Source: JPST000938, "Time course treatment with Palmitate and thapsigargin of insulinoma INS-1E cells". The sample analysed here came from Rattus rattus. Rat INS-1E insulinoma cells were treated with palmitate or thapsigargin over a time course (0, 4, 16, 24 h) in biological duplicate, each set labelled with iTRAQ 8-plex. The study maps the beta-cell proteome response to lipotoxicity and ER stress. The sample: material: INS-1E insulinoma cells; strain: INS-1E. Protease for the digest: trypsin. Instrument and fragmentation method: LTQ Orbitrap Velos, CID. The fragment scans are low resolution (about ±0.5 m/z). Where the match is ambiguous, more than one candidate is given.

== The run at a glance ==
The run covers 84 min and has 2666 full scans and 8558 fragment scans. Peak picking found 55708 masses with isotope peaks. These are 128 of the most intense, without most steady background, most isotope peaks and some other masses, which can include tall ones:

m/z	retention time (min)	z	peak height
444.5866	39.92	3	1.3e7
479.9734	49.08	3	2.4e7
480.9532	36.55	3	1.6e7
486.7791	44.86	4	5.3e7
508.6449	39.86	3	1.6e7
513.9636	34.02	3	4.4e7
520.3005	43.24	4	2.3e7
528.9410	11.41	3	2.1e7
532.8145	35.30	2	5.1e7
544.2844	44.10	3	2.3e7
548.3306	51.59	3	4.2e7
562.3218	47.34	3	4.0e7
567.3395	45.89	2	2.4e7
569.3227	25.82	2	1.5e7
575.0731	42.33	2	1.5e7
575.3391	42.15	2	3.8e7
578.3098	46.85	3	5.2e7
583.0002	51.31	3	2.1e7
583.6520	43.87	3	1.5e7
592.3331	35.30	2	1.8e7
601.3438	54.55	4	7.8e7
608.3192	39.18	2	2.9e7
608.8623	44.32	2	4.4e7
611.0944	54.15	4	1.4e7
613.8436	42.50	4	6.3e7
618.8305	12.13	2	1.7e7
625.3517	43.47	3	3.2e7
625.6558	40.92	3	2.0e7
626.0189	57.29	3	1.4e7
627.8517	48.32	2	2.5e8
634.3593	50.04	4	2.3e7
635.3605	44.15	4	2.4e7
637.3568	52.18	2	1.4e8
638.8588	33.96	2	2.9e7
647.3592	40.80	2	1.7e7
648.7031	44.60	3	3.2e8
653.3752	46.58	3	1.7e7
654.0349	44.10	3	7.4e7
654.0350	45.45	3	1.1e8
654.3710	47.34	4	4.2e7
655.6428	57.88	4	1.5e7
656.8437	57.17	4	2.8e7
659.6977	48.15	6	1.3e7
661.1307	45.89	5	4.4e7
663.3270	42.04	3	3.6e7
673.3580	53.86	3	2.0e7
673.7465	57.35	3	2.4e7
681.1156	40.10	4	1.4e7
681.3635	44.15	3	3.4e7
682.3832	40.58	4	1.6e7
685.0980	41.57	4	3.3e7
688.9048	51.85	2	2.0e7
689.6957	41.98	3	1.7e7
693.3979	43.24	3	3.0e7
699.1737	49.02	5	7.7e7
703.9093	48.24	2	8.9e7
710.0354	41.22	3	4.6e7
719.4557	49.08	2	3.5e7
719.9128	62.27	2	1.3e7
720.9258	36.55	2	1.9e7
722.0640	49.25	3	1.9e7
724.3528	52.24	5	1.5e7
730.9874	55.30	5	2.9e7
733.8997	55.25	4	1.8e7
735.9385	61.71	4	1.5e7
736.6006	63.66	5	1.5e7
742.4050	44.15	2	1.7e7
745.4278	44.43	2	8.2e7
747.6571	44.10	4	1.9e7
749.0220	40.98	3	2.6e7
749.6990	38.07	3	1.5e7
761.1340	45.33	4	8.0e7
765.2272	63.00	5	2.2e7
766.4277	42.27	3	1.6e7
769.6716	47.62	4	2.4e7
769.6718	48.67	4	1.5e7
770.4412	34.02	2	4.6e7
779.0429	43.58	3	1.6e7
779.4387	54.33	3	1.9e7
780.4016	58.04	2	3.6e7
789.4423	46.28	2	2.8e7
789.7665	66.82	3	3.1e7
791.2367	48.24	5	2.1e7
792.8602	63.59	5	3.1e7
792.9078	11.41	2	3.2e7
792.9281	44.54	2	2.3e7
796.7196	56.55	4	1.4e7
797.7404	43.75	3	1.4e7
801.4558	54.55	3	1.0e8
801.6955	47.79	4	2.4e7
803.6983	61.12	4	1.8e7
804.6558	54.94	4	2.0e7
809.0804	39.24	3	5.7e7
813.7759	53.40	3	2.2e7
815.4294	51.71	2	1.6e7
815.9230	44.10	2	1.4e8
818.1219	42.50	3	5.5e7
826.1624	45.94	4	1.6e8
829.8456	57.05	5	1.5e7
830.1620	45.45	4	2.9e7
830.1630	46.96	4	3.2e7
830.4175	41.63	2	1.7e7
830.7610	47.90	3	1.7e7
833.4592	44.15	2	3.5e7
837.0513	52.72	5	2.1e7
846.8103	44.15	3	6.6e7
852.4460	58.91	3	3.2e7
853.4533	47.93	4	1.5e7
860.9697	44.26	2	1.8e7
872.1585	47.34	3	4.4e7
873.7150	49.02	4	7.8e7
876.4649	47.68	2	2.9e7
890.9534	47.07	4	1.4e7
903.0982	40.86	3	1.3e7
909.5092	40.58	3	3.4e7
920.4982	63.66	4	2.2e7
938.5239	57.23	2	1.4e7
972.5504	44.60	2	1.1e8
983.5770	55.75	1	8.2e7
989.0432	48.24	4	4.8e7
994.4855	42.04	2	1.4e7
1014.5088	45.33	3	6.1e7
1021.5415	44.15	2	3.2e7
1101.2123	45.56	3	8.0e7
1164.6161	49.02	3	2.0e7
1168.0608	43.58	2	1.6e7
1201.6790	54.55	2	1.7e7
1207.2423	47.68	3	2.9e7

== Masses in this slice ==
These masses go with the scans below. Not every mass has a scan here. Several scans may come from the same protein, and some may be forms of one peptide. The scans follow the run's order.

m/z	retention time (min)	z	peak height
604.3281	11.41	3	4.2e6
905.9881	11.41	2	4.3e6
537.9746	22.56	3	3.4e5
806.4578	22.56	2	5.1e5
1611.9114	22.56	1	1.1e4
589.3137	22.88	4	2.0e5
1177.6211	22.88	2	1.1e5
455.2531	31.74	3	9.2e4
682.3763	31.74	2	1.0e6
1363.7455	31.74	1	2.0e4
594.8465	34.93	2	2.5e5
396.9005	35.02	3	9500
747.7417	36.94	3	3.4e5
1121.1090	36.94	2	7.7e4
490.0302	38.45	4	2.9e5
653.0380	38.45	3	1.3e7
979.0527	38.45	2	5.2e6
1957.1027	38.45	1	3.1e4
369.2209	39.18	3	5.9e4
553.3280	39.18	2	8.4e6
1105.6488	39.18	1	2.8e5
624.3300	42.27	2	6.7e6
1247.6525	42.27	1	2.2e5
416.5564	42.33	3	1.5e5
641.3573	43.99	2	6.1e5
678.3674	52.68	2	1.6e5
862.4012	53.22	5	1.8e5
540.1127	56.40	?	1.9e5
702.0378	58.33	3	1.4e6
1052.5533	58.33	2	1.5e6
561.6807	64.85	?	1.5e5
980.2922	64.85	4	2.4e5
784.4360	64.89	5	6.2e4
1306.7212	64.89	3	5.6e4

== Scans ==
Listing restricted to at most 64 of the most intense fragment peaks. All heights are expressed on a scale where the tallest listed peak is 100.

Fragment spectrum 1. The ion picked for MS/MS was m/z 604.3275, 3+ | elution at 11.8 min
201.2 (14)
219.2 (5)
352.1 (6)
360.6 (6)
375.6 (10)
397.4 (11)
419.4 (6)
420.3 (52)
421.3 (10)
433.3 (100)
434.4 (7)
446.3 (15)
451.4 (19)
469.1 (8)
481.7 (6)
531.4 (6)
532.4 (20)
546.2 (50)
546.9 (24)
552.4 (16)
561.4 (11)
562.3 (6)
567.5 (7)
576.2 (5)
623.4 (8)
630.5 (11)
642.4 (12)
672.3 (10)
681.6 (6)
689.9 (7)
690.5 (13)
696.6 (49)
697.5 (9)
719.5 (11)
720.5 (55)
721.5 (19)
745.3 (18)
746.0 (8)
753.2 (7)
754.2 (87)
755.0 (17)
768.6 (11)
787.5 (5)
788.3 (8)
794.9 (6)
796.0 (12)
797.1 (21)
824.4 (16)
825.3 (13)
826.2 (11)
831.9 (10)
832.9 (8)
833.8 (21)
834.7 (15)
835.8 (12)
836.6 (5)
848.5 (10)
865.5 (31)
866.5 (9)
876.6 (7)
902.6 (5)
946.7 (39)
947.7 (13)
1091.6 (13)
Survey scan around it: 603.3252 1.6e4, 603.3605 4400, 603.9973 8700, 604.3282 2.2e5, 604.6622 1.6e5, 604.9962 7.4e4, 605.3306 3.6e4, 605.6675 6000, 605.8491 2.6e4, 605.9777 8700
Assigned peaks: 420.3 [b1] | 421.3 [b1 iso1] | 433.3 [b5^2] | 451.4 [y1] | 481.7 [b6^2] | 531.4 [y7^2] | 546.2 [b7^2] | 552.4 [y2] | 623.4 [y3] | 630.5 [b9^2] | 696.6 [y10^2] | 720.5 [y4] | 721.5 [y4 iso1] | 865.5 [b5] | 866.5 [b5 iso1] | 946.7 [y6] | 947.7 [y6 iso1] | 1091.6 [b7]
Proposed peptide: [+304.2054]-DSSRDPEPATK[+304.2054]
Confidence in the match: almost certain, 99%
From: ADP-ribosylation factor GTPase-activating protein 3 (Arfgap3, Q4KLN7, Rattus norvegicus)

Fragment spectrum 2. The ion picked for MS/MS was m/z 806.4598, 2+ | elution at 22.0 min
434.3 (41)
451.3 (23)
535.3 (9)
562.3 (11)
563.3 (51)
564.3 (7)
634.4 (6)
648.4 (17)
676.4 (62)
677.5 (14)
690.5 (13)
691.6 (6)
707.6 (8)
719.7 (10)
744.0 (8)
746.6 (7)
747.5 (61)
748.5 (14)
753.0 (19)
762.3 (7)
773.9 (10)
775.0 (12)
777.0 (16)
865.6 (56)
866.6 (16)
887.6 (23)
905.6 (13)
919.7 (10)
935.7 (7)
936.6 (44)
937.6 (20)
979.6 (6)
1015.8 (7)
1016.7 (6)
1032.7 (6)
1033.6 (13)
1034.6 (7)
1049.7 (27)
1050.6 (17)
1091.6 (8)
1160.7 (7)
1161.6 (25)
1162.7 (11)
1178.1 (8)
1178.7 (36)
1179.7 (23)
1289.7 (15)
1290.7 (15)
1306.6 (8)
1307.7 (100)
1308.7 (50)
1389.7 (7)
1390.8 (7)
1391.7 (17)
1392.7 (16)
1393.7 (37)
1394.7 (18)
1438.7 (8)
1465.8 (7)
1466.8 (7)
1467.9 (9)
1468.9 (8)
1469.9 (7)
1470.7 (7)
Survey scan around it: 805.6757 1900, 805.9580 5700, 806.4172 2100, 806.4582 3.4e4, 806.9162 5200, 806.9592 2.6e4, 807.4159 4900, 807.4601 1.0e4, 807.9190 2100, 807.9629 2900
Assigned peaks: 434.3 [b1] | 451.3 [y1] | 535.3 [a2] | 562.3 [y2-NH3] | 563.3 [b2] | 564.3 [b2 iso1] | 648.4 [a3] | 676.4 [b3] | 677.5 [b3 iso1] | 690.5 [y3-NH3] | 691.6 [y3-NH3 iso1] | 707.6 [y3] | 747.5 [b4] | 748.5 [b4 iso1] | 865.6 [y5] | 866.6 [y5 iso1] | 887.6 [b6-H2O] | 905.6 [b6] | 919.7 [y6-NH3] | 936.6 [y6] | 937.6 [y6 iso1] | 1032.7 [y7-NH3] | 1033.6 [b7] | 1034.6 [b7 iso1] | 1049.7 [y7] | 1050.6 [y7 iso1] | 1160.7 [y8-H2O] | 1161.6 [b8] | 1162.7 [b8 iso1] | 1178.7 [y8] | 1179.7 [y8 iso1]
Proposed peptide: [+304.2054]-EELAGTQQK[+304.2054]
Confidence in the match: almost certain, 99%
From: Kinesin light chain (Klc2, A0A8I5Y868, Rattus norvegicus)

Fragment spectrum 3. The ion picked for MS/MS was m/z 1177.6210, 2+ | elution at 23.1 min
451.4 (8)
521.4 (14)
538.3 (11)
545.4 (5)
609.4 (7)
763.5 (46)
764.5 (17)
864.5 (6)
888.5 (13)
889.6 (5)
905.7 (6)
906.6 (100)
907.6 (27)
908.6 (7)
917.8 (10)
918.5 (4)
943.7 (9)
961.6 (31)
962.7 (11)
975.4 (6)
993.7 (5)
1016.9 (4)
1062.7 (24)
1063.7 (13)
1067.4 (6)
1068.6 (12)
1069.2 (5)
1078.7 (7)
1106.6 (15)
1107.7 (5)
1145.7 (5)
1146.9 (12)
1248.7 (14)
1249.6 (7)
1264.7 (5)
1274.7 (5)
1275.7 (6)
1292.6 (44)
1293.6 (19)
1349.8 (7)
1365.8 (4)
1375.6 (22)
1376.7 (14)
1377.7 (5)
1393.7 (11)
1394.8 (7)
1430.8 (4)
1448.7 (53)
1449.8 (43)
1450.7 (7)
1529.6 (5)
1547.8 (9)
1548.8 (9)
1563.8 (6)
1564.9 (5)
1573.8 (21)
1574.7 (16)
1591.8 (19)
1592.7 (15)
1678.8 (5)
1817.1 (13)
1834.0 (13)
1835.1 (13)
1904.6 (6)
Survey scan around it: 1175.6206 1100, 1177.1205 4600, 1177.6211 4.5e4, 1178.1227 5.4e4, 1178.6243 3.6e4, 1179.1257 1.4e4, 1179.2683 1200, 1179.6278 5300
Assigned peaks: 451.4 [y1] | 521.4 [b2] | 538.3 [y2] | 609.4 [y3] | 763.5 [y5] | 764.5 [y5 iso1] | 864.5 [y6] | 888.5 [b6-H2O] | 906.6 [b6] | 907.6 [b6 iso1] | 917.8 [y16^2] | 943.7 [y7-H2O or b17-H2O^2] | 961.6 [y7] | 962.7 [y7 iso1] | 993.7 [b7] | 1062.7 [y8] | 1063.7 [y8 iso1] | 1078.7 [a8] | 1106.6 [b8] | 1107.7 [b8 iso1] | 1145.7 [b9-H2O] | 1248.7 [y10] | 1249.6 [y10 iso1] | 1264.7 [a10] | 1274.7 [b10-H2O] | 1275.7 [b10-NH3] | 1292.6 [b10] | 1293.6 [b10 iso1] | 1365.8 [a11] | 1375.6 [b11-H2O] | 1393.7 [b11] | 1394.8 [b11 iso1] | 1430.8 [y12-H2O] | 1448.7 [y12] | 1449.8 [y12 iso1] | 1573.8 [b13-H2O] | 1574.7 [b13-H2O iso1] | 1591.8 [b13] | 1592.7 [b13 iso1] | 1817.1 [b16 or y16-NH3] | 1834.0 [y16] | 1835.1 [y16 iso1]
Proposed peptide: [+304.2054]-TDRGGDSIGETPTPGASK[+304.2054]
Confidence in the match: almost certain, 99%
From: Splicing factor 3B subunit 1 (Sf3b1, G3V7T6, Rattus norvegicus)

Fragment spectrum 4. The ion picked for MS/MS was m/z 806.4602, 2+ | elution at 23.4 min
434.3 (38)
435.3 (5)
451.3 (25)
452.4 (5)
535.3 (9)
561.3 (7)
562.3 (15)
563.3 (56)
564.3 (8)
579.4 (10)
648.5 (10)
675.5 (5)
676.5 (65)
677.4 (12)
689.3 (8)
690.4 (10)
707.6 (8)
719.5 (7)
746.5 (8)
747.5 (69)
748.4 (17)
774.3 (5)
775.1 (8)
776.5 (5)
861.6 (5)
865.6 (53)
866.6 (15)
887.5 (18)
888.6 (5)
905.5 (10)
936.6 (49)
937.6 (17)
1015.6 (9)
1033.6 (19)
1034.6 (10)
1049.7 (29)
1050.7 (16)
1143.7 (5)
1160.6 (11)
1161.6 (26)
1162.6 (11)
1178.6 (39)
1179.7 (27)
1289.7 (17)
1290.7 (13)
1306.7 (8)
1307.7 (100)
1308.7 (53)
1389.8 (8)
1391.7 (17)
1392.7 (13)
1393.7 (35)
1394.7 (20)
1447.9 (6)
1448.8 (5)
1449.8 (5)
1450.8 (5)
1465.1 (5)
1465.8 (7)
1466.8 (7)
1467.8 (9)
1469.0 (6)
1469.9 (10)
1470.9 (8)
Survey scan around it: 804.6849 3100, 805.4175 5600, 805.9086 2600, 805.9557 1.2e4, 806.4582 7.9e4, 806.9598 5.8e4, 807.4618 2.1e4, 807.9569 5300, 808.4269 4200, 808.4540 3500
Same precursor as scan 2. The peaks in common include that scan's b7, b8, y1, y3, y5, y6, y7 and y8.
Assigned peaks: 434.3 [b1] | 435.3 [b1 iso1] | 451.3 [y1] | 452.4 [y1 iso1] | 535.3 [a2] | 561.3 [y2-H2O] | 562.3 [y2-NH3] | 563.3 [b2] | 564.3 [b2 iso1] | 579.4 [y2] | 648.5 [a3] | 676.5 [b3] | 677.4 [b3 iso1] | 690.4 [y3-NH3] | 707.6 [y3] | 719.5 [a4] | 747.5 [b4] | 748.4 [b4 iso1] | 776.5 [a5] | 865.6 [y5] | 866.6 [y5 iso1] | 887.5 [b6-H2O] | 888.6 [b6-H2O iso1] | 905.5 [b6] | 936.6 [y6] | 937.6 [y6 iso1] | 1015.6 [b7-H2O] | 1033.6 [b7] | 1034.6 [b7 iso1] | 1049.7 [y7] | 1050.7 [y7 iso1] | 1143.7 [b8-H2O] | 1160.6 [y8-H2O] | 1161.6 [b8] | 1162.6 [b8 iso1] | 1178.6 [y8] | 1179.7 [y8 iso1]
Proposed peptide: [+304.2054]-EELAGTQQK[+304.2054]
Confidence in the match: almost certain, 99%
From: Kinesin light chain (Klc2, A0A8I5Y868, Rattus norvegicus)

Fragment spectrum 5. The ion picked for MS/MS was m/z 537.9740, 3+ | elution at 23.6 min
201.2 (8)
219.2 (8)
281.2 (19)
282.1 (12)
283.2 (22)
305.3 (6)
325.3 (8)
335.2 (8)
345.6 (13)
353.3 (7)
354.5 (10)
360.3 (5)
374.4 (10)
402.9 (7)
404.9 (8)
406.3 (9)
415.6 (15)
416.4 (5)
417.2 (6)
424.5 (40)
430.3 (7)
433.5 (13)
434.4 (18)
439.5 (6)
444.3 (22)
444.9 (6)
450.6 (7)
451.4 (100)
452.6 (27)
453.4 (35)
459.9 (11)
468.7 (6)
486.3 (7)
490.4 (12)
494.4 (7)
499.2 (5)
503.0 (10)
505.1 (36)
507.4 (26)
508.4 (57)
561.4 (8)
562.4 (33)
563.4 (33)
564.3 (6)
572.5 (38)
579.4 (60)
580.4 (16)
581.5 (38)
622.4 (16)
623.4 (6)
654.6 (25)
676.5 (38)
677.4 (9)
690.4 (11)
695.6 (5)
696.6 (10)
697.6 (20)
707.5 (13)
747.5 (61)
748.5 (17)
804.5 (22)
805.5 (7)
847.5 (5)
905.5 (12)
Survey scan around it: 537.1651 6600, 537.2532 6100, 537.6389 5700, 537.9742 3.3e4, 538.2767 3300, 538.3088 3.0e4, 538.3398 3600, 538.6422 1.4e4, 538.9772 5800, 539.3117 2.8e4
Same neutral mass as scan 2, in a different charge state, but 2 min later. Shared peaks include that scan's b1, b2, b3, b4, b6, y1 and y3.
Assigned peaks: 354.5 [y3^2] | 374.4 [b4^2] | 402.9 [b5^2] | 404.9 [y4^2] | 406.3 [a1] | 433.5 [y5^2] | 434.4 [b1] | 444.3 [b6-H2O^2] | 451.4 [y1] | 452.6 [y1 iso1] | 453.4 [b6^2] | 459.9 [y6-H2O^2] | 468.7 [y6^2] | 508.4 [b7-H2O^2] | 562.4 [y2-NH3] | 563.4 [b2] | 564.3 [b2 iso1] | 572.5 [b8-H2O^2] | 579.4 [y2] | 580.4 [y2 iso1] | 581.5 [b8^2] | 676.5 [b3] | 677.4 [b3 iso1] | 690.4 [y3-NH3] | 707.5 [y3] | 747.5 [b4] | 748.5 [b4 iso1] | 804.5 [b5] | 805.5 [b5 iso1] | 847.5 [y5-H2O] | 905.5 [b6]
Proposed peptide: [+304.2054]-EELAGTQQK[+304.2054]
Confidence in the match: almost certain, 99%
From: Kinesin light chain (Klc2, A0A8I5Y868, Rattus norvegicus)

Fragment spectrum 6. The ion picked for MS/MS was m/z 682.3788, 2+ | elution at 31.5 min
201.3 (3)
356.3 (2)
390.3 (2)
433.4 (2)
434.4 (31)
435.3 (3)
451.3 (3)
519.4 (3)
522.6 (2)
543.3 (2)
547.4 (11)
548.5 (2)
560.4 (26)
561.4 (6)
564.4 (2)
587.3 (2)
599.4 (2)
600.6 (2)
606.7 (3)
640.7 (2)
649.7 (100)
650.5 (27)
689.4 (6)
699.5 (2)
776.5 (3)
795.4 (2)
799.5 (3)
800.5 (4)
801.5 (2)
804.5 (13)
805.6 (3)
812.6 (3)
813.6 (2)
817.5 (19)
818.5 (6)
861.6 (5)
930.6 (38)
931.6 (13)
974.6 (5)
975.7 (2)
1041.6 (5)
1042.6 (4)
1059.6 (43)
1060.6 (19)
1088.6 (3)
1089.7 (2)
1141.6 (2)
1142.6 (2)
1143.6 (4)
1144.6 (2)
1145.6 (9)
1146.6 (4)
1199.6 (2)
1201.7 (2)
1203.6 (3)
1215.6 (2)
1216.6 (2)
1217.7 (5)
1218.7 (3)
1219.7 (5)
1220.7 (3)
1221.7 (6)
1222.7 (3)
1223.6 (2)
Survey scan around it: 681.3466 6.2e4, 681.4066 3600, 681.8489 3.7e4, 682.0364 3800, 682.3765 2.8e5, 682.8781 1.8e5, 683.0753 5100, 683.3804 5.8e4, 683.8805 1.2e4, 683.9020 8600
Assigned peaks: 390.3 [y3] | 434.4 [b1] | 435.3 [b1 iso1] | 519.4 [a2] | 543.3 [y5-NH3] | 547.4 [b2] | 548.5 [b2 iso1] | 560.4 [y5] | 561.4 [y5 iso1] | 689.4 [y6] | 776.5 [a4] | 799.5 [y7-H2O] | 800.5 [y7-NH3] | 801.5 [y7-NH3 iso1] | 804.5 [b4] | 805.6 [b4 iso1] | 817.5 [y7] | 818.5 [y7 iso1] | 861.6 [b5] | 930.6 [y8] | 931.6 [y8 iso1] | 974.6 [b6] | 975.7 [b6 iso1] | 1088.6 [b7] | 1089.7 [b7 iso1]
Proposed peptide: [+304.2054]-EIQEGLNTR
Confidence in the match: almost certain, 99%
From: V-type proton ATPase subunit a (Atp6v0a2, Q2I6B1, Rattus norvegicus)

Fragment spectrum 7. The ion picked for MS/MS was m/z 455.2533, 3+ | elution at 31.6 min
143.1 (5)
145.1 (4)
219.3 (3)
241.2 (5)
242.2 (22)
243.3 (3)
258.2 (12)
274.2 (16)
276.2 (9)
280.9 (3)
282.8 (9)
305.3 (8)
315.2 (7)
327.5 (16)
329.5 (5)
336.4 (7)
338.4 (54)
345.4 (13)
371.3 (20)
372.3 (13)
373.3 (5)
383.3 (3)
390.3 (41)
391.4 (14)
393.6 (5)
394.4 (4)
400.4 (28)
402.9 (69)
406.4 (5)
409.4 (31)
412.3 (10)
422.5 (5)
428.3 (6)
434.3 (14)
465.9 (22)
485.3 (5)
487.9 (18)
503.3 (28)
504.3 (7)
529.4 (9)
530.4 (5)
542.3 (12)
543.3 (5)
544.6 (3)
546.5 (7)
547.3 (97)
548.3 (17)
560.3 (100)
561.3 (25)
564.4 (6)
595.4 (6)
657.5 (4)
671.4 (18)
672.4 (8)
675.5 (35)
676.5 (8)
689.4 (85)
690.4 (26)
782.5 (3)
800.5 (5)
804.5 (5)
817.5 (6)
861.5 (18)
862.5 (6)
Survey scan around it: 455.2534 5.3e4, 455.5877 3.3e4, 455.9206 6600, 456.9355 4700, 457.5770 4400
The same neutral mass as scan 6, in a different charge state and at about the same time. Shared peaks include scan 6's b1, b2, b4, b5, y3, y5, y6 and y7.
Assigned peaks: 258.2 [y2-H2O] | 274.2 [b2^2] | 276.2 [y2] | 280.9 [y5^2] | 338.4 [b3^2] | 345.4 [y6^2] | 390.3 [y3] | 391.4 [y3 iso1] | 400.4 [y7-H2O^2] | 402.9 [b4^2] | 406.4 [a1] | 409.4 [y7^2] | 434.3 [b1] | 465.9 [y8^2] | 485.3 [y4-H2O] | 487.9 [b6^2] | 503.3 [y4] | 504.3 [y4 iso1] | 529.4 [b2-H2O] | 542.3 [y5-H2O] | 543.3 [y5-H2O iso1] | 547.3 [b2] | 548.3 [b2 iso1] | 560.3 [y5] | 561.3 [y5 iso1] | 595.4 [b8^2] | 657.5 [b3-H2O] | 671.4 [y6-H2O] | 675.5 [b3] | 676.5 [b3 iso1] | 689.4 [y6] | 690.4 [y6 iso1] | 804.5 [b4] | 817.5 [y7] | 861.5 [b5] | 862.5 [b5 iso1]
Proposed peptide: [+304.2054]-EIQEGLNTR
Confidence in the match: almost certain, 99%
From: V-type proton ATPase subunit a (Atp6v0a2, Q2I6B1, Rattus norvegicus)

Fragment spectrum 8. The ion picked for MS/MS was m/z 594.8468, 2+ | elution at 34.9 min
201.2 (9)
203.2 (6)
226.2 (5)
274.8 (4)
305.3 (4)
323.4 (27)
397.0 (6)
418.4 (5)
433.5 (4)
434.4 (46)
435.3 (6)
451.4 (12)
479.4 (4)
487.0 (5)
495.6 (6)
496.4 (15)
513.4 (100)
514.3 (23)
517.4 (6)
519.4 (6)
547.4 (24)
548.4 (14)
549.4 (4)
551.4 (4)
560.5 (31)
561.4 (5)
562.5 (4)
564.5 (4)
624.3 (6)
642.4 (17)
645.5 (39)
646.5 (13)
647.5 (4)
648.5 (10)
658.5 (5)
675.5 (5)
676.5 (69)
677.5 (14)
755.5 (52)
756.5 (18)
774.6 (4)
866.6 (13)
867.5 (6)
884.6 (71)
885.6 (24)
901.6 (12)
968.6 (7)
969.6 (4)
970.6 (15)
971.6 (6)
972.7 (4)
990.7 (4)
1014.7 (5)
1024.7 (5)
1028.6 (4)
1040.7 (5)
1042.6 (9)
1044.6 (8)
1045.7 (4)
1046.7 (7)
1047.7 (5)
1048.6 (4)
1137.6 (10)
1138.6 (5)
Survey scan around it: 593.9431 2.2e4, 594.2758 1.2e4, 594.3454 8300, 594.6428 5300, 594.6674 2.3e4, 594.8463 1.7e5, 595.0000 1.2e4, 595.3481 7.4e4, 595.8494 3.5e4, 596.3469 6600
Assigned peaks: 434.4 [b1] | 435.3 [b1 iso1] | 496.4 [y4-NH3] | 513.4 [y4] | 514.3 [y4 iso1] | 519.4 [a2] | 547.4 [b2] | 642.4 [y5] | 648.5 [a3] | 658.5 [b3-H2O] | 676.5 [b3] | 677.5 [b3 iso1] | 755.5 [y6] | 756.5 [y6 iso1] | 884.6 [b5-NH3] | 885.6 [b5-NH3 iso1] | 901.6 [b5] | 1014.7 [b6]
Proposed peptide: [+304.2054]-ELEPQLR
Confidence in the match: almost certain, 98%
From: Alpha-ketoglutarate-dependent dioxygenase alkB homolog 7, mitochondrial (Alkbh7, M0R7T2, Rattus norvegicus)

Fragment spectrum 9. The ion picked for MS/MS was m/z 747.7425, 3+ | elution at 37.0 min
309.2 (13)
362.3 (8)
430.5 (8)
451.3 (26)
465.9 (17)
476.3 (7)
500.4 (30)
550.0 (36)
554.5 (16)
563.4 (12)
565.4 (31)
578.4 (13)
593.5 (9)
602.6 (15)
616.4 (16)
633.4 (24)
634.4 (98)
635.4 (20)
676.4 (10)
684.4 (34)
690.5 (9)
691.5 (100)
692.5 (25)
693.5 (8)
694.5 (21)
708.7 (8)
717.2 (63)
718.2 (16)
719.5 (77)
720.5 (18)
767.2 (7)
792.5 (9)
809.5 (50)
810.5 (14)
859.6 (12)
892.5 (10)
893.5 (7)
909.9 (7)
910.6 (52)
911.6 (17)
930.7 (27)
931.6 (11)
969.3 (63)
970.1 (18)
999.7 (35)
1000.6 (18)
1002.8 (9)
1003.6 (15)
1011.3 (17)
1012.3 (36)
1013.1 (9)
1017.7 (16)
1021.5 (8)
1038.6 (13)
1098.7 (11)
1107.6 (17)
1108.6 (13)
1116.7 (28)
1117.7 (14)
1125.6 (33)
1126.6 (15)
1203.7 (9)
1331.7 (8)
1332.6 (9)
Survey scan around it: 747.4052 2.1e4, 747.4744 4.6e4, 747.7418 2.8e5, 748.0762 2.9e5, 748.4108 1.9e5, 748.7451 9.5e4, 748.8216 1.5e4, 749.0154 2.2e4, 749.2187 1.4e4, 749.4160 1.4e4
Assigned peaks: 430.5 [b6^2] | 451.3 [y1] | 500.4 [b8-H2O^2] | 550.0 [b9-H2O^2] | 563.4 [y7^2] | 565.4 [y2] | 578.4 [b3] | 593.5 [b10-H2O^2] | 602.6 [b10^2] | 676.4 [y3-H2O] | 691.5 [b4] | 692.5 [b4 iso1] | 694.5 [y3] | 717.2 [b12^2] | 767.2 [y12-H2O^2] | 792.5 [y4-NH3] | 809.5 [y4] | 810.5 [y4 iso1] | 859.6 [b6] | 892.5 [y5-H2O] | 910.6 [y5] | 911.6 [y5 iso1] | 930.7 [b7] | 931.6 [b7 iso1] | 999.7 [b8-H2O] | 1000.6 [b8-H2O iso1] | 1017.7 [b8] | 1021.5 [y6-NH3] | 1038.6 [y6] | 1098.7 [b9-H2O] | 1107.6 [y7-H2O] | 1116.7 [b9] | 1117.7 [b9 iso1] | 1125.6 [y7] | 1126.6 [y7 iso1] | 1203.7 [b10] | 1331.7 [b11]
Proposed peptide: [+304.2054]-TTALPAASVSQTDENK[+304.2054]
Confidence in the match: almost certain, 99%
From: WASH complex subunit 2 (Washc2, Q80X08, Rattus norvegicus)

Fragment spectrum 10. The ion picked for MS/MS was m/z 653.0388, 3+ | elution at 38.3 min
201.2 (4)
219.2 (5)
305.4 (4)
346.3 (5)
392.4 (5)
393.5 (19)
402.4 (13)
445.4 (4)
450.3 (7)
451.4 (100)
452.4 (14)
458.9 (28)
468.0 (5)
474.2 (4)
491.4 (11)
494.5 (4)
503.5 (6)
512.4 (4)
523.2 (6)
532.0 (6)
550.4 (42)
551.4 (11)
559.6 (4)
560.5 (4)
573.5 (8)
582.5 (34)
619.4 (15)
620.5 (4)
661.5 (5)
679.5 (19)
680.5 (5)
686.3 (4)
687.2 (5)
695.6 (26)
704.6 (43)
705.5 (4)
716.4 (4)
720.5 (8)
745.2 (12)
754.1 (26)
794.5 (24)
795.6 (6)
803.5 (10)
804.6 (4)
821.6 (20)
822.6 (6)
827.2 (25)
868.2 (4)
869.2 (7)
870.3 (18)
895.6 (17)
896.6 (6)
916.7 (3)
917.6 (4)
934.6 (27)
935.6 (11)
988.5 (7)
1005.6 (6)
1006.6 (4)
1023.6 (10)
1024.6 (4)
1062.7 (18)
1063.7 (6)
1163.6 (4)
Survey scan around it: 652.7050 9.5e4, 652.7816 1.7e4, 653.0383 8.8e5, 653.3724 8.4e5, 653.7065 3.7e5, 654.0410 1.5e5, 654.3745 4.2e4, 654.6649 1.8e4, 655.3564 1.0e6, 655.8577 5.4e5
Assigned peaks: 392.4 [b1] | 451.4 [y1] | 452.4 [y1 iso1] | 458.9 [b6-H2O^2] | 468.0 [b6^2] | 491.4 [b2] | 512.4 [y6^2] | 532.0 [b7^2] | 550.4 [y2] | 551.4 [y2 iso1] | 573.5 [b8-H2O^2] | 582.5 [b8^2] | 619.4 [b3 or y8^2] | 679.5 [y3] | 680.5 [y3 iso1] | 695.6 [b10-H2O^2] | 704.6 [b10^2] | 720.5 [b4] | 745.2 [b11-H2O^2] | 754.1 [b11^2] | 794.5 [y4] | 795.6 [y4 iso1] | 803.5 [b5-H2O] | 821.6 [b5] | 822.6 [b5 iso1] | 895.6 [y5] | 896.6 [y5 iso1] | 916.7 [b6-H2O] | 917.6 [b6-NH3] | 934.6 [b6] | 935.6 [b6 iso1] | 1005.6 [y6-H2O] | 1023.6 [y6] | 1024.6 [y6 iso1] | 1062.7 [b7] | 1063.7 [b7 iso1] | 1163.6 [b8]
Proposed peptide: [+304.2054]-SVQTTLQTDEVK[+304.2054]
Confidence in the match: almost certain, 99%
From: Erlin-2 (Erlin2, B5DEH2, Rattus norvegicus)

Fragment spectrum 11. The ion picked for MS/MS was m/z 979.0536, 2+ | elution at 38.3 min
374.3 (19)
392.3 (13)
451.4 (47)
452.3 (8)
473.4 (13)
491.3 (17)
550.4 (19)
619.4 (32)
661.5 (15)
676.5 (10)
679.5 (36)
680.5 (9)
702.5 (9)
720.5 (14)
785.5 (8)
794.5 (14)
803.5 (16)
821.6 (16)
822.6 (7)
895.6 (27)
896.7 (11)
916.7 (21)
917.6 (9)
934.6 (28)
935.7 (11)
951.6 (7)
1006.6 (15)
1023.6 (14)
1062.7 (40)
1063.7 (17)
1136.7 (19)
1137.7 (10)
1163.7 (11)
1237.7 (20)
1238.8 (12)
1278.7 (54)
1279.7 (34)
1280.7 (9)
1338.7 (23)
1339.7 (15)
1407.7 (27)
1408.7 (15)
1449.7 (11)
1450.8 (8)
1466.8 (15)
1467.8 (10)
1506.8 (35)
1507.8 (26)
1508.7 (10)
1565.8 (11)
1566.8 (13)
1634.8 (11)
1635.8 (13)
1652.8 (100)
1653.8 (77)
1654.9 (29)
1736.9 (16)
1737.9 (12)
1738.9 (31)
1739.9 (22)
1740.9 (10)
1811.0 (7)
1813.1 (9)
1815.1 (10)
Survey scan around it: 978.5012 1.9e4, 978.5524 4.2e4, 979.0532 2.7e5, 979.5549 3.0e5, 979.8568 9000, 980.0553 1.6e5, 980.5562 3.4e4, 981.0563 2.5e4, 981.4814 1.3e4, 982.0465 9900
The same neutral mass as scan 10, in a different charge state and at about the same time. Shared peaks include scan 10's b7, b8, y1, y2, y3, y4, y5 and y6.
Assigned peaks: 392.3 [b1] | 451.4 [y1] | 452.3 [y1 iso1] | 473.4 [b2-H2O] | 491.3 [b2] | 550.4 [y2] | 619.4 [b3] | 679.5 [y3] | 680.5 [y3 iso1] | 702.5 [b4-H2O] | 720.5 [b4] | 794.5 [y4] | 803.5 [b5-H2O] | 821.6 [b5] | 822.6 [b5 iso1] | 895.6 [y5] | 896.7 [y5 iso1] | 916.7 [b6-H2O] | 917.6 [b6-H2O iso1] | 934.6 [b6] | 935.7 [b6 iso1] | 1006.6 [y6-NH3] | 1023.6 [y6] | 1062.7 [b7] | 1063.7 [b7 iso1] | 1136.7 [y7] | 1137.7 [y7 iso1] | 1163.7 [b8] | 1237.7 [y8] | 1238.8 [y8 iso1] | 1278.7 [b9] | 1279.7 [b9 iso1] | 1338.7 [y9] | 1339.7 [y9 iso1] | 1407.7 [b10] | 1408.7 [b10 iso1] | 1466.8 [y10] | 1467.8 [y10 iso1] | 1506.8 [b11] | 1507.8 [b11 iso1] | 1565.8 [y11] | 1566.8 [y11 iso1]
Proposed peptide: [+304.2054]-SVQTTLQTDEVK[+304.2054]
Confidence in the match: almost certain, 99%
From: Erlin-2 (Erlin2, B5DEH2, Rattus norvegicus)

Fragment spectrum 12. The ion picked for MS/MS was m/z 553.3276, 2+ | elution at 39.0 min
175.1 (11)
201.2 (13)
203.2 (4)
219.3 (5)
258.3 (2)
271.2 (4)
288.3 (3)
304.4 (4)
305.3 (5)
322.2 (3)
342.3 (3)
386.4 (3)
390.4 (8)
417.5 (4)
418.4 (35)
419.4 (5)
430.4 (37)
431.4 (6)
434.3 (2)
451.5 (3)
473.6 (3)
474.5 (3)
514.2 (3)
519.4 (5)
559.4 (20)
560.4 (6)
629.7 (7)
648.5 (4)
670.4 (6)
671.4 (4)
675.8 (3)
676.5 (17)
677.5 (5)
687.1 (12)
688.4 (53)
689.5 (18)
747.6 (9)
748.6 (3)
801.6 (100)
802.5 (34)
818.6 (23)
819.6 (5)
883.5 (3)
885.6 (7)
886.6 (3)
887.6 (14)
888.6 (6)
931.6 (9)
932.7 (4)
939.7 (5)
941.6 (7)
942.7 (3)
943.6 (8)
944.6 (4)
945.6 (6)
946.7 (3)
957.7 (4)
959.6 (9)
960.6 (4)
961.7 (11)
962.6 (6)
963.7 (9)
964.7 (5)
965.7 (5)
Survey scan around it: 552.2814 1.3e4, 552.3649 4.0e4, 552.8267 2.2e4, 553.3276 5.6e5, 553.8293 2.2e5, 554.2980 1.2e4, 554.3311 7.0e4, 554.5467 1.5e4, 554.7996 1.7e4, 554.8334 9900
Assigned peaks: 175.1 [y1] | 288.3 [y2] | 342.3 [y3-NH3] | 390.4 [a1] | 418.4 [b1] | 419.4 [b1 iso1] | 430.4 [y4] | 431.4 [y4 iso1] | 519.4 [a2] | 559.4 [y5] | 560.4 [y5 iso1] | 648.5 [a3] | 670.4 [y6-H2O] | 676.5 [b3] | 677.5 [b3 iso1] | 688.4 [y6] | 689.5 [y6 iso1] | 747.6 [b4] | 748.6 [b4 iso1] | 818.6 [b5] | 819.6 [b5 iso1] | 931.6 [b6] | 932.7 [b6 iso1]
Proposed peptide: [+304.2054]-LEEAALR
Confidence in the match: highly likely, 90%
From: Kinesin light chain 1 (Klc1, P37285, Rattus norvegicus) (or a close relative)

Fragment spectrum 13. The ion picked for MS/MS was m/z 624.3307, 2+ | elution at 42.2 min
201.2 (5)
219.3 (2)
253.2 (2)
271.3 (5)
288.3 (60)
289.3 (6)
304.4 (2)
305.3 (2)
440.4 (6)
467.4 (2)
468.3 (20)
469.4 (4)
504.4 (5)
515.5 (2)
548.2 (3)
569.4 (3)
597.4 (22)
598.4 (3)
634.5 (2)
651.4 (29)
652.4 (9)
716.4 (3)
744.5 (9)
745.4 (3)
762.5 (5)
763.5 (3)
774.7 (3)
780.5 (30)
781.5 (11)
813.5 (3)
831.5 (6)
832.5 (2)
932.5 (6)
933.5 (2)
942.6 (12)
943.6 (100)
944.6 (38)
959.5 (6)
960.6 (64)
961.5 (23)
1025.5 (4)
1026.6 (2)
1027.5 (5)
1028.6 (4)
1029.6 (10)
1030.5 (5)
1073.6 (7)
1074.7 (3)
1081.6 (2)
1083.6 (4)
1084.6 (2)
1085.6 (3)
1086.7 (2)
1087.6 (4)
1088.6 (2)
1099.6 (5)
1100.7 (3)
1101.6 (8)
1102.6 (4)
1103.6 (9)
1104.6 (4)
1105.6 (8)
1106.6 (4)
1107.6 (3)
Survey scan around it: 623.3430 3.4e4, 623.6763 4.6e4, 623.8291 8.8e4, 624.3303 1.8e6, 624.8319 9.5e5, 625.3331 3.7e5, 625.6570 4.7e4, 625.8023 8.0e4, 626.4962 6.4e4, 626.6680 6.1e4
Assigned peaks: 271.3 [y2-NH3] | 288.3 [y2] | 440.4 [a1] | 468.3 [b1] | 469.4 [b1 iso1] | 504.4 [y4] | 569.4 [a2] | 597.4 [b2] | 598.4 [b2 iso1] | 651.4 [y5] | 652.4 [y5 iso1] | 716.4 [a3] | 744.5 [b3] | 745.4 [b3 iso1] | 762.5 [y6-H2O] | 780.5 [y6] | 781.5 [y6 iso1] | 813.5 [b4-H2O] | 831.5 [b4] | 832.5 [b4 iso1] | 932.5 [a5] | 942.6 [b5-H2O] | 960.6 [b5] | 961.5 [b5 iso1] | 1073.6 [b6] | 1074.7 [b6 iso1]
Proposed peptide: [+304.2054]-YEFSEIR
Confidence in the match: almost certain, 99%
From: Protein disulfide isomerase Creld2 (Creld2, Q4G063, Rattus norvegicus)

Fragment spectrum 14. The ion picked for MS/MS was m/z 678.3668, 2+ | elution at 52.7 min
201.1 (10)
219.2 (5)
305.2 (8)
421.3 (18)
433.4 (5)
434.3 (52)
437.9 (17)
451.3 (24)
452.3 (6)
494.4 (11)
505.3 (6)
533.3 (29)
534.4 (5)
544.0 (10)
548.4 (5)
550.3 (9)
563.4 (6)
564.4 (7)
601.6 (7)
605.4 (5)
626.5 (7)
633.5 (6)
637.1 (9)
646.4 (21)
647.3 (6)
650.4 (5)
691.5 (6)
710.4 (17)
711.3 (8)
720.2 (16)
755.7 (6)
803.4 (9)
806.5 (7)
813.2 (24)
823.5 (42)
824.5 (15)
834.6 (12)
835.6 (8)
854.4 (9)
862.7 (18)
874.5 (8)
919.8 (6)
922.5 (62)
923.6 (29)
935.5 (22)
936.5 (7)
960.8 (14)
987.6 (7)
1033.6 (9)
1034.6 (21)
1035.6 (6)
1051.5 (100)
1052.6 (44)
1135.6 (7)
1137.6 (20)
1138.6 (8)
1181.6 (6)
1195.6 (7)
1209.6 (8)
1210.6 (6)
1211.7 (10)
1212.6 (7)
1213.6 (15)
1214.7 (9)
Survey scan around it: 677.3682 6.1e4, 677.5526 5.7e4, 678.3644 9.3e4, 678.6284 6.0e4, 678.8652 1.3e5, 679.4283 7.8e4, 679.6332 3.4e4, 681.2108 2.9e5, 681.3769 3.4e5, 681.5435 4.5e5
Assigned peaks: 305.2 [y2-NH3] | 421.3 [y3] | 434.3 [b1] | 505.3 [a2] | 533.3 [b2 or y4-NH3] | 550.3 [y4] | 646.4 [b3] | 647.3 [b3 iso1] | 710.4 [y5] | 711.3 [y5 iso1] | 806.5 [b4] | 823.5 [y6] | 824.5 [y6 iso1] | 922.5 [y7] | 923.6 [y7 iso1] | 935.5 [b5] | 936.5 [b5 iso1] | 1034.6 [b6] | 1035.6 [b6 iso1] | 1181.6 [b7]
Proposed peptide: [+304.2054]-EVLC[+57.0215]EVFR
Confidence in the match: almost certain, 99%
From: MAP3K12 binding inhibitory protein 1 (Mbip, F1LRS1, Rattus norvegicus)

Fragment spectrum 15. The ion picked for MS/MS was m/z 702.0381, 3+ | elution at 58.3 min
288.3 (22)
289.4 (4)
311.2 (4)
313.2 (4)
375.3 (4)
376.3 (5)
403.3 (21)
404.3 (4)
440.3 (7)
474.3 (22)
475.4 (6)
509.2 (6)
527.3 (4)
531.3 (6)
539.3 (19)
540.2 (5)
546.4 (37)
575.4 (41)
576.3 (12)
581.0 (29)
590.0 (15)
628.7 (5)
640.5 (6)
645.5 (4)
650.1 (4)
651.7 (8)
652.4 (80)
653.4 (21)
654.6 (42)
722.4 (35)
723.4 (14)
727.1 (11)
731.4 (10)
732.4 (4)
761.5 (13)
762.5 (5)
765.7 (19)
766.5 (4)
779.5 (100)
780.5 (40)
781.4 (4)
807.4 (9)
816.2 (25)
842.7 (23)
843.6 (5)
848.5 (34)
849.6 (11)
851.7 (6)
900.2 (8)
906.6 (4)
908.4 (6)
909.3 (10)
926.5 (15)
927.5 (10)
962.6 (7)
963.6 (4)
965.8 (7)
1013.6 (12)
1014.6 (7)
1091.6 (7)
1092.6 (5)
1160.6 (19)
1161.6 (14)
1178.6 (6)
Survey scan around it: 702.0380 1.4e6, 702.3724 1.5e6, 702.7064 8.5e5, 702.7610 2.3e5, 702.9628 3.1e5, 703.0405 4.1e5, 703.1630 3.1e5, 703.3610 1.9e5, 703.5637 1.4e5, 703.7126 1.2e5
Assigned peaks: 288.3 [y2] | 376.3 [b1] | 403.3 [y3] | 404.3 [y3 iso1] | 474.3 [y4] | 475.4 [y4 iso1] | 539.3 [b2] | 540.2 [b2 iso1] | 546.4 [b7^2] | 575.4 [y5] | 576.3 [y5 iso1] | 581.0 [b8-H2O^2] | 590.0 [b8^2] | 652.4 [b3] | 653.4 [b3 iso1] | 654.6 [b9-H2O^2] | 722.4 [y6] | 723.4 [y6 iso1] | 727.1 [y13^2] | 731.4 [b4-H2O] | 732.4 [b4-H2O iso1] | 761.5 [y7-H2O] | 765.7 [b11^2] | 779.5 [y7] | 780.5 [y7 iso1] | 816.2 [b12^2] | 842.7 [b13-H2O^2] | 848.5 [b5] | 849.6 [b5 iso1] | 851.7 [b13^2] | 900.2 [b14-H2O^2] | 909.3 [b14^2] | 926.5 [y8] | 927.5 [y8 iso1] | 962.6 [b6] | 963.6 [b6 iso1] | 965.8 [b15^2] | 1013.6 [y9] | 1014.6 [y9 iso1] | 1091.6 [b7] | 1092.6 [b7 iso1] | 1160.6 [b8-H2O] | 1161.6 [b8-H2O iso1] | 1178.6 [b8]
Proposed peptide: [+304.2054]-AYLPVNESFGFTADLR
Confidence in the match: almost certain, 99%
From: Elongation factor 2 (Eef2, P05197, Rattus norvegicus)

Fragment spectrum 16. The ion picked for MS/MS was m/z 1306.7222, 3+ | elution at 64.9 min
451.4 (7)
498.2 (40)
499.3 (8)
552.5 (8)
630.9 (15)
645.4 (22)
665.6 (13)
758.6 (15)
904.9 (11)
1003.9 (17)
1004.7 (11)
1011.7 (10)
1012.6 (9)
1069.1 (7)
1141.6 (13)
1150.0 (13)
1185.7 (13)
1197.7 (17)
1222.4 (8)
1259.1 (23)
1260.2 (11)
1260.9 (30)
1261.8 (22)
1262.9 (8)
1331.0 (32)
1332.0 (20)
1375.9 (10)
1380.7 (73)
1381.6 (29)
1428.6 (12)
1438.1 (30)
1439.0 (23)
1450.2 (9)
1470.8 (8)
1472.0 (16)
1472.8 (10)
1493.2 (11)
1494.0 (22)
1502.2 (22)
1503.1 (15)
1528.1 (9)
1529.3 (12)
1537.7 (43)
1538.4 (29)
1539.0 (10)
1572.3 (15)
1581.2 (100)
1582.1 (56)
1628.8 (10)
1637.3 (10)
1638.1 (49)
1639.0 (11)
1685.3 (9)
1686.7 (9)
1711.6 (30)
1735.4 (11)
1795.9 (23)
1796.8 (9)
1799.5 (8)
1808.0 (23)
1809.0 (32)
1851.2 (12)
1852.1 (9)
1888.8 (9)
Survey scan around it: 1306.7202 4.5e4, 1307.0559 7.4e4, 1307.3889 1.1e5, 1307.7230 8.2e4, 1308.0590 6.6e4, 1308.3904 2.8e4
Assigned peaks: 451.4 [y1] | 498.2 [b5] | 499.3 [b5 iso1] | 552.5 [y2] | 645.4 [b6] | 665.6 [y3] | 758.6 [b7] | 904.9 [y10^2] | 1003.9 [y6] | 1004.7 [y6 iso1] | 1011.7 [y12^2] | 1141.6 [b11-H2O] | 1150.0 [y14^2] | 1185.7 [y15^2] | 1259.1 [y16^2] | 1260.9 [y8] | 1261.8 [y8 iso1] | 1331.0 [y18^2] | 1375.9 [y9] | 1380.7 [y19^2] | 1438.1 [y20^2] | 1502.2 [y21^2] | 1537.7 [y22^2] | 1581.2 [y23^2] | 1808.0 [y10]
Proposed peptide: [+42.0106]-AESPAFLSAQDVGSFAYLTIK[+304.2054]DRTPQILTK[+304.2054]
Confidence in the match: almost certain, 99%
From: Damage-control phosphatase ARMT1 (Armt1, Q6AYT5, Rattus norvegicus)

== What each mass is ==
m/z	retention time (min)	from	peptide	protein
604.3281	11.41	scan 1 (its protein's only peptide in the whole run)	[+304.2054]-DSSRDPEPATK[+304.2054]	Arfgap3 (rests on one peptide)
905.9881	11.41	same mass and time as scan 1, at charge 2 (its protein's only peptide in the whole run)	[+304.2054]-DSSRDPEPATK[+304.2054]	Arfgap3 (rests on one peptide)
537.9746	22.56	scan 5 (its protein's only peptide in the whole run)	[+304.2054]-EELAGTQQK[+304.2054]	Klc2 (rests on one peptide)
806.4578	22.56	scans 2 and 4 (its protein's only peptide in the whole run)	[+304.2054]-EELAGTQQK[+304.2054]	Klc2 (rests on one peptide)
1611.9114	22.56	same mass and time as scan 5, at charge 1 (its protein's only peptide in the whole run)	[+304.2054]-EELAGTQQK[+304.2054]	Klc2 (rests on one peptide)
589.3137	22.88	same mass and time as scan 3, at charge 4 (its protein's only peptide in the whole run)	[+304.2054]-TDRGGDSIGETPTPGASK[+304.2054]	Sf3b1 (rests on one peptide)
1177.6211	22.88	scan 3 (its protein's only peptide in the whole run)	[+304.2054]-TDRGGDSIGETPTPGASK[+304.2054]	Sf3b1 (rests on one peptide)
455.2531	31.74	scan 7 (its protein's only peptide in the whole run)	[+304.2054]-EIQEGLNTR	Atp6v0a2 (rests on one peptide)
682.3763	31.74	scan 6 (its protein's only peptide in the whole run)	[+304.2054]-EIQEGLNTR	Atp6v0a2 (rests on one peptide)
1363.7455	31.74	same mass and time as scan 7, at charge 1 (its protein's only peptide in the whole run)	[+304.2054]-EIQEGLNTR	Atp6v0a2 (rests on one peptide)
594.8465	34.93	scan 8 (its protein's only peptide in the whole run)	[+304.2054]-ELEPQLR	Alkbh7 (rests on one peptide)
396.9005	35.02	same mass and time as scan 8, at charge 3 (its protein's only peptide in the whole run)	[+304.2054]-ELEPQLR	Alkbh7 (rests on one peptide)
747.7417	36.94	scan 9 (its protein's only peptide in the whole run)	[+304.2054]-TTALPAASVSQTDENK[+304.2054]	Washc2 (rests on one peptide)
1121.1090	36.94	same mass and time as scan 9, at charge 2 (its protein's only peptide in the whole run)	[+304.2054]-TTALPAASVSQTDENK[+304.2054]	Washc2 (rests on one peptide)
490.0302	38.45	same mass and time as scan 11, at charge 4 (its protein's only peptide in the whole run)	[+304.2054]-SVQTTLQTDEVK[+304.2054]	Erlin2 (rests on one peptide)
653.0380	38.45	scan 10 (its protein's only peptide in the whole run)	[+304.2054]-SVQTTLQTDEVK[+304.2054]	Erlin2 (rests on one peptide)
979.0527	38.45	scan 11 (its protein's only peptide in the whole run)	[+304.2054]-SVQTTLQTDEVK[+304.2054]	Erlin2 (rests on one peptide)
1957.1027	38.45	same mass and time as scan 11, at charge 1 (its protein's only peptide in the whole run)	[+304.2054]-SVQTTLQTDEVK[+304.2054]	Erlin2 (rests on one peptide)
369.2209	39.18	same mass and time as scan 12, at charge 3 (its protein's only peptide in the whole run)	[+304.2054]-LEEAALR	Klc1 (or a close relative) (rests on one peptide)
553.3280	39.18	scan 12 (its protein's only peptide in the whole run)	[+304.2054]-LEEAALR	Klc1 (or a close relative) (rests on one peptide)
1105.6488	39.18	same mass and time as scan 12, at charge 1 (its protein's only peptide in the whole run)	[+304.2054]-LEEAALR	Klc1 (or a close relative) (rests on one peptide)
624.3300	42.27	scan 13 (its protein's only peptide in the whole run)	[+304.2054]-YEFSEIR	Creld2 (rests on one peptide)
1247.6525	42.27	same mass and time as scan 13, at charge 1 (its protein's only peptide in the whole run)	[+304.2054]-YEFSEIR	Creld2 (rests on one peptide)
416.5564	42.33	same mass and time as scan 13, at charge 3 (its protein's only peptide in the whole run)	[+304.2054]-YEFSEIR	Creld2 (rests on one peptide)
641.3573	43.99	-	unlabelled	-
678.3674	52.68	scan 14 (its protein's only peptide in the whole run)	[+304.2054]-EVLC[+57.0215]EVFR	Mbip (rests on one peptide)
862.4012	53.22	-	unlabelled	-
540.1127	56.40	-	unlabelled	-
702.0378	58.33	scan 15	[+304.2054]-AYLPVNESFGFTADLR	Eef2
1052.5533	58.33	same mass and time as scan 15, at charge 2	[+304.2054]-AYLPVNESFGFTADLR	Eef2
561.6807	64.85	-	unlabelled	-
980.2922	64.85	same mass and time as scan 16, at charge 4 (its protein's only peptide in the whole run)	[+42.0106]-AESPAFLSAQDVGSFAYLTIK[+304.2054]DRTPQILTK[+304.2054]	Armt1 (rests on one peptide)
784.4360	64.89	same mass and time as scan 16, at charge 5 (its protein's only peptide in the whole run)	[+42.0106]-AESPAFLSAQDVGSFAYLTIK[+304.2054]DRTPQILTK[+304.2054]	Armt1 (rests on one peptide)
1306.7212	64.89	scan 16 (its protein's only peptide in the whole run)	[+42.0106]-AESPAFLSAQDVGSFAYLTIK[+304.2054]DRTPQILTK[+304.2054]	Armt1 (rests on one peptide)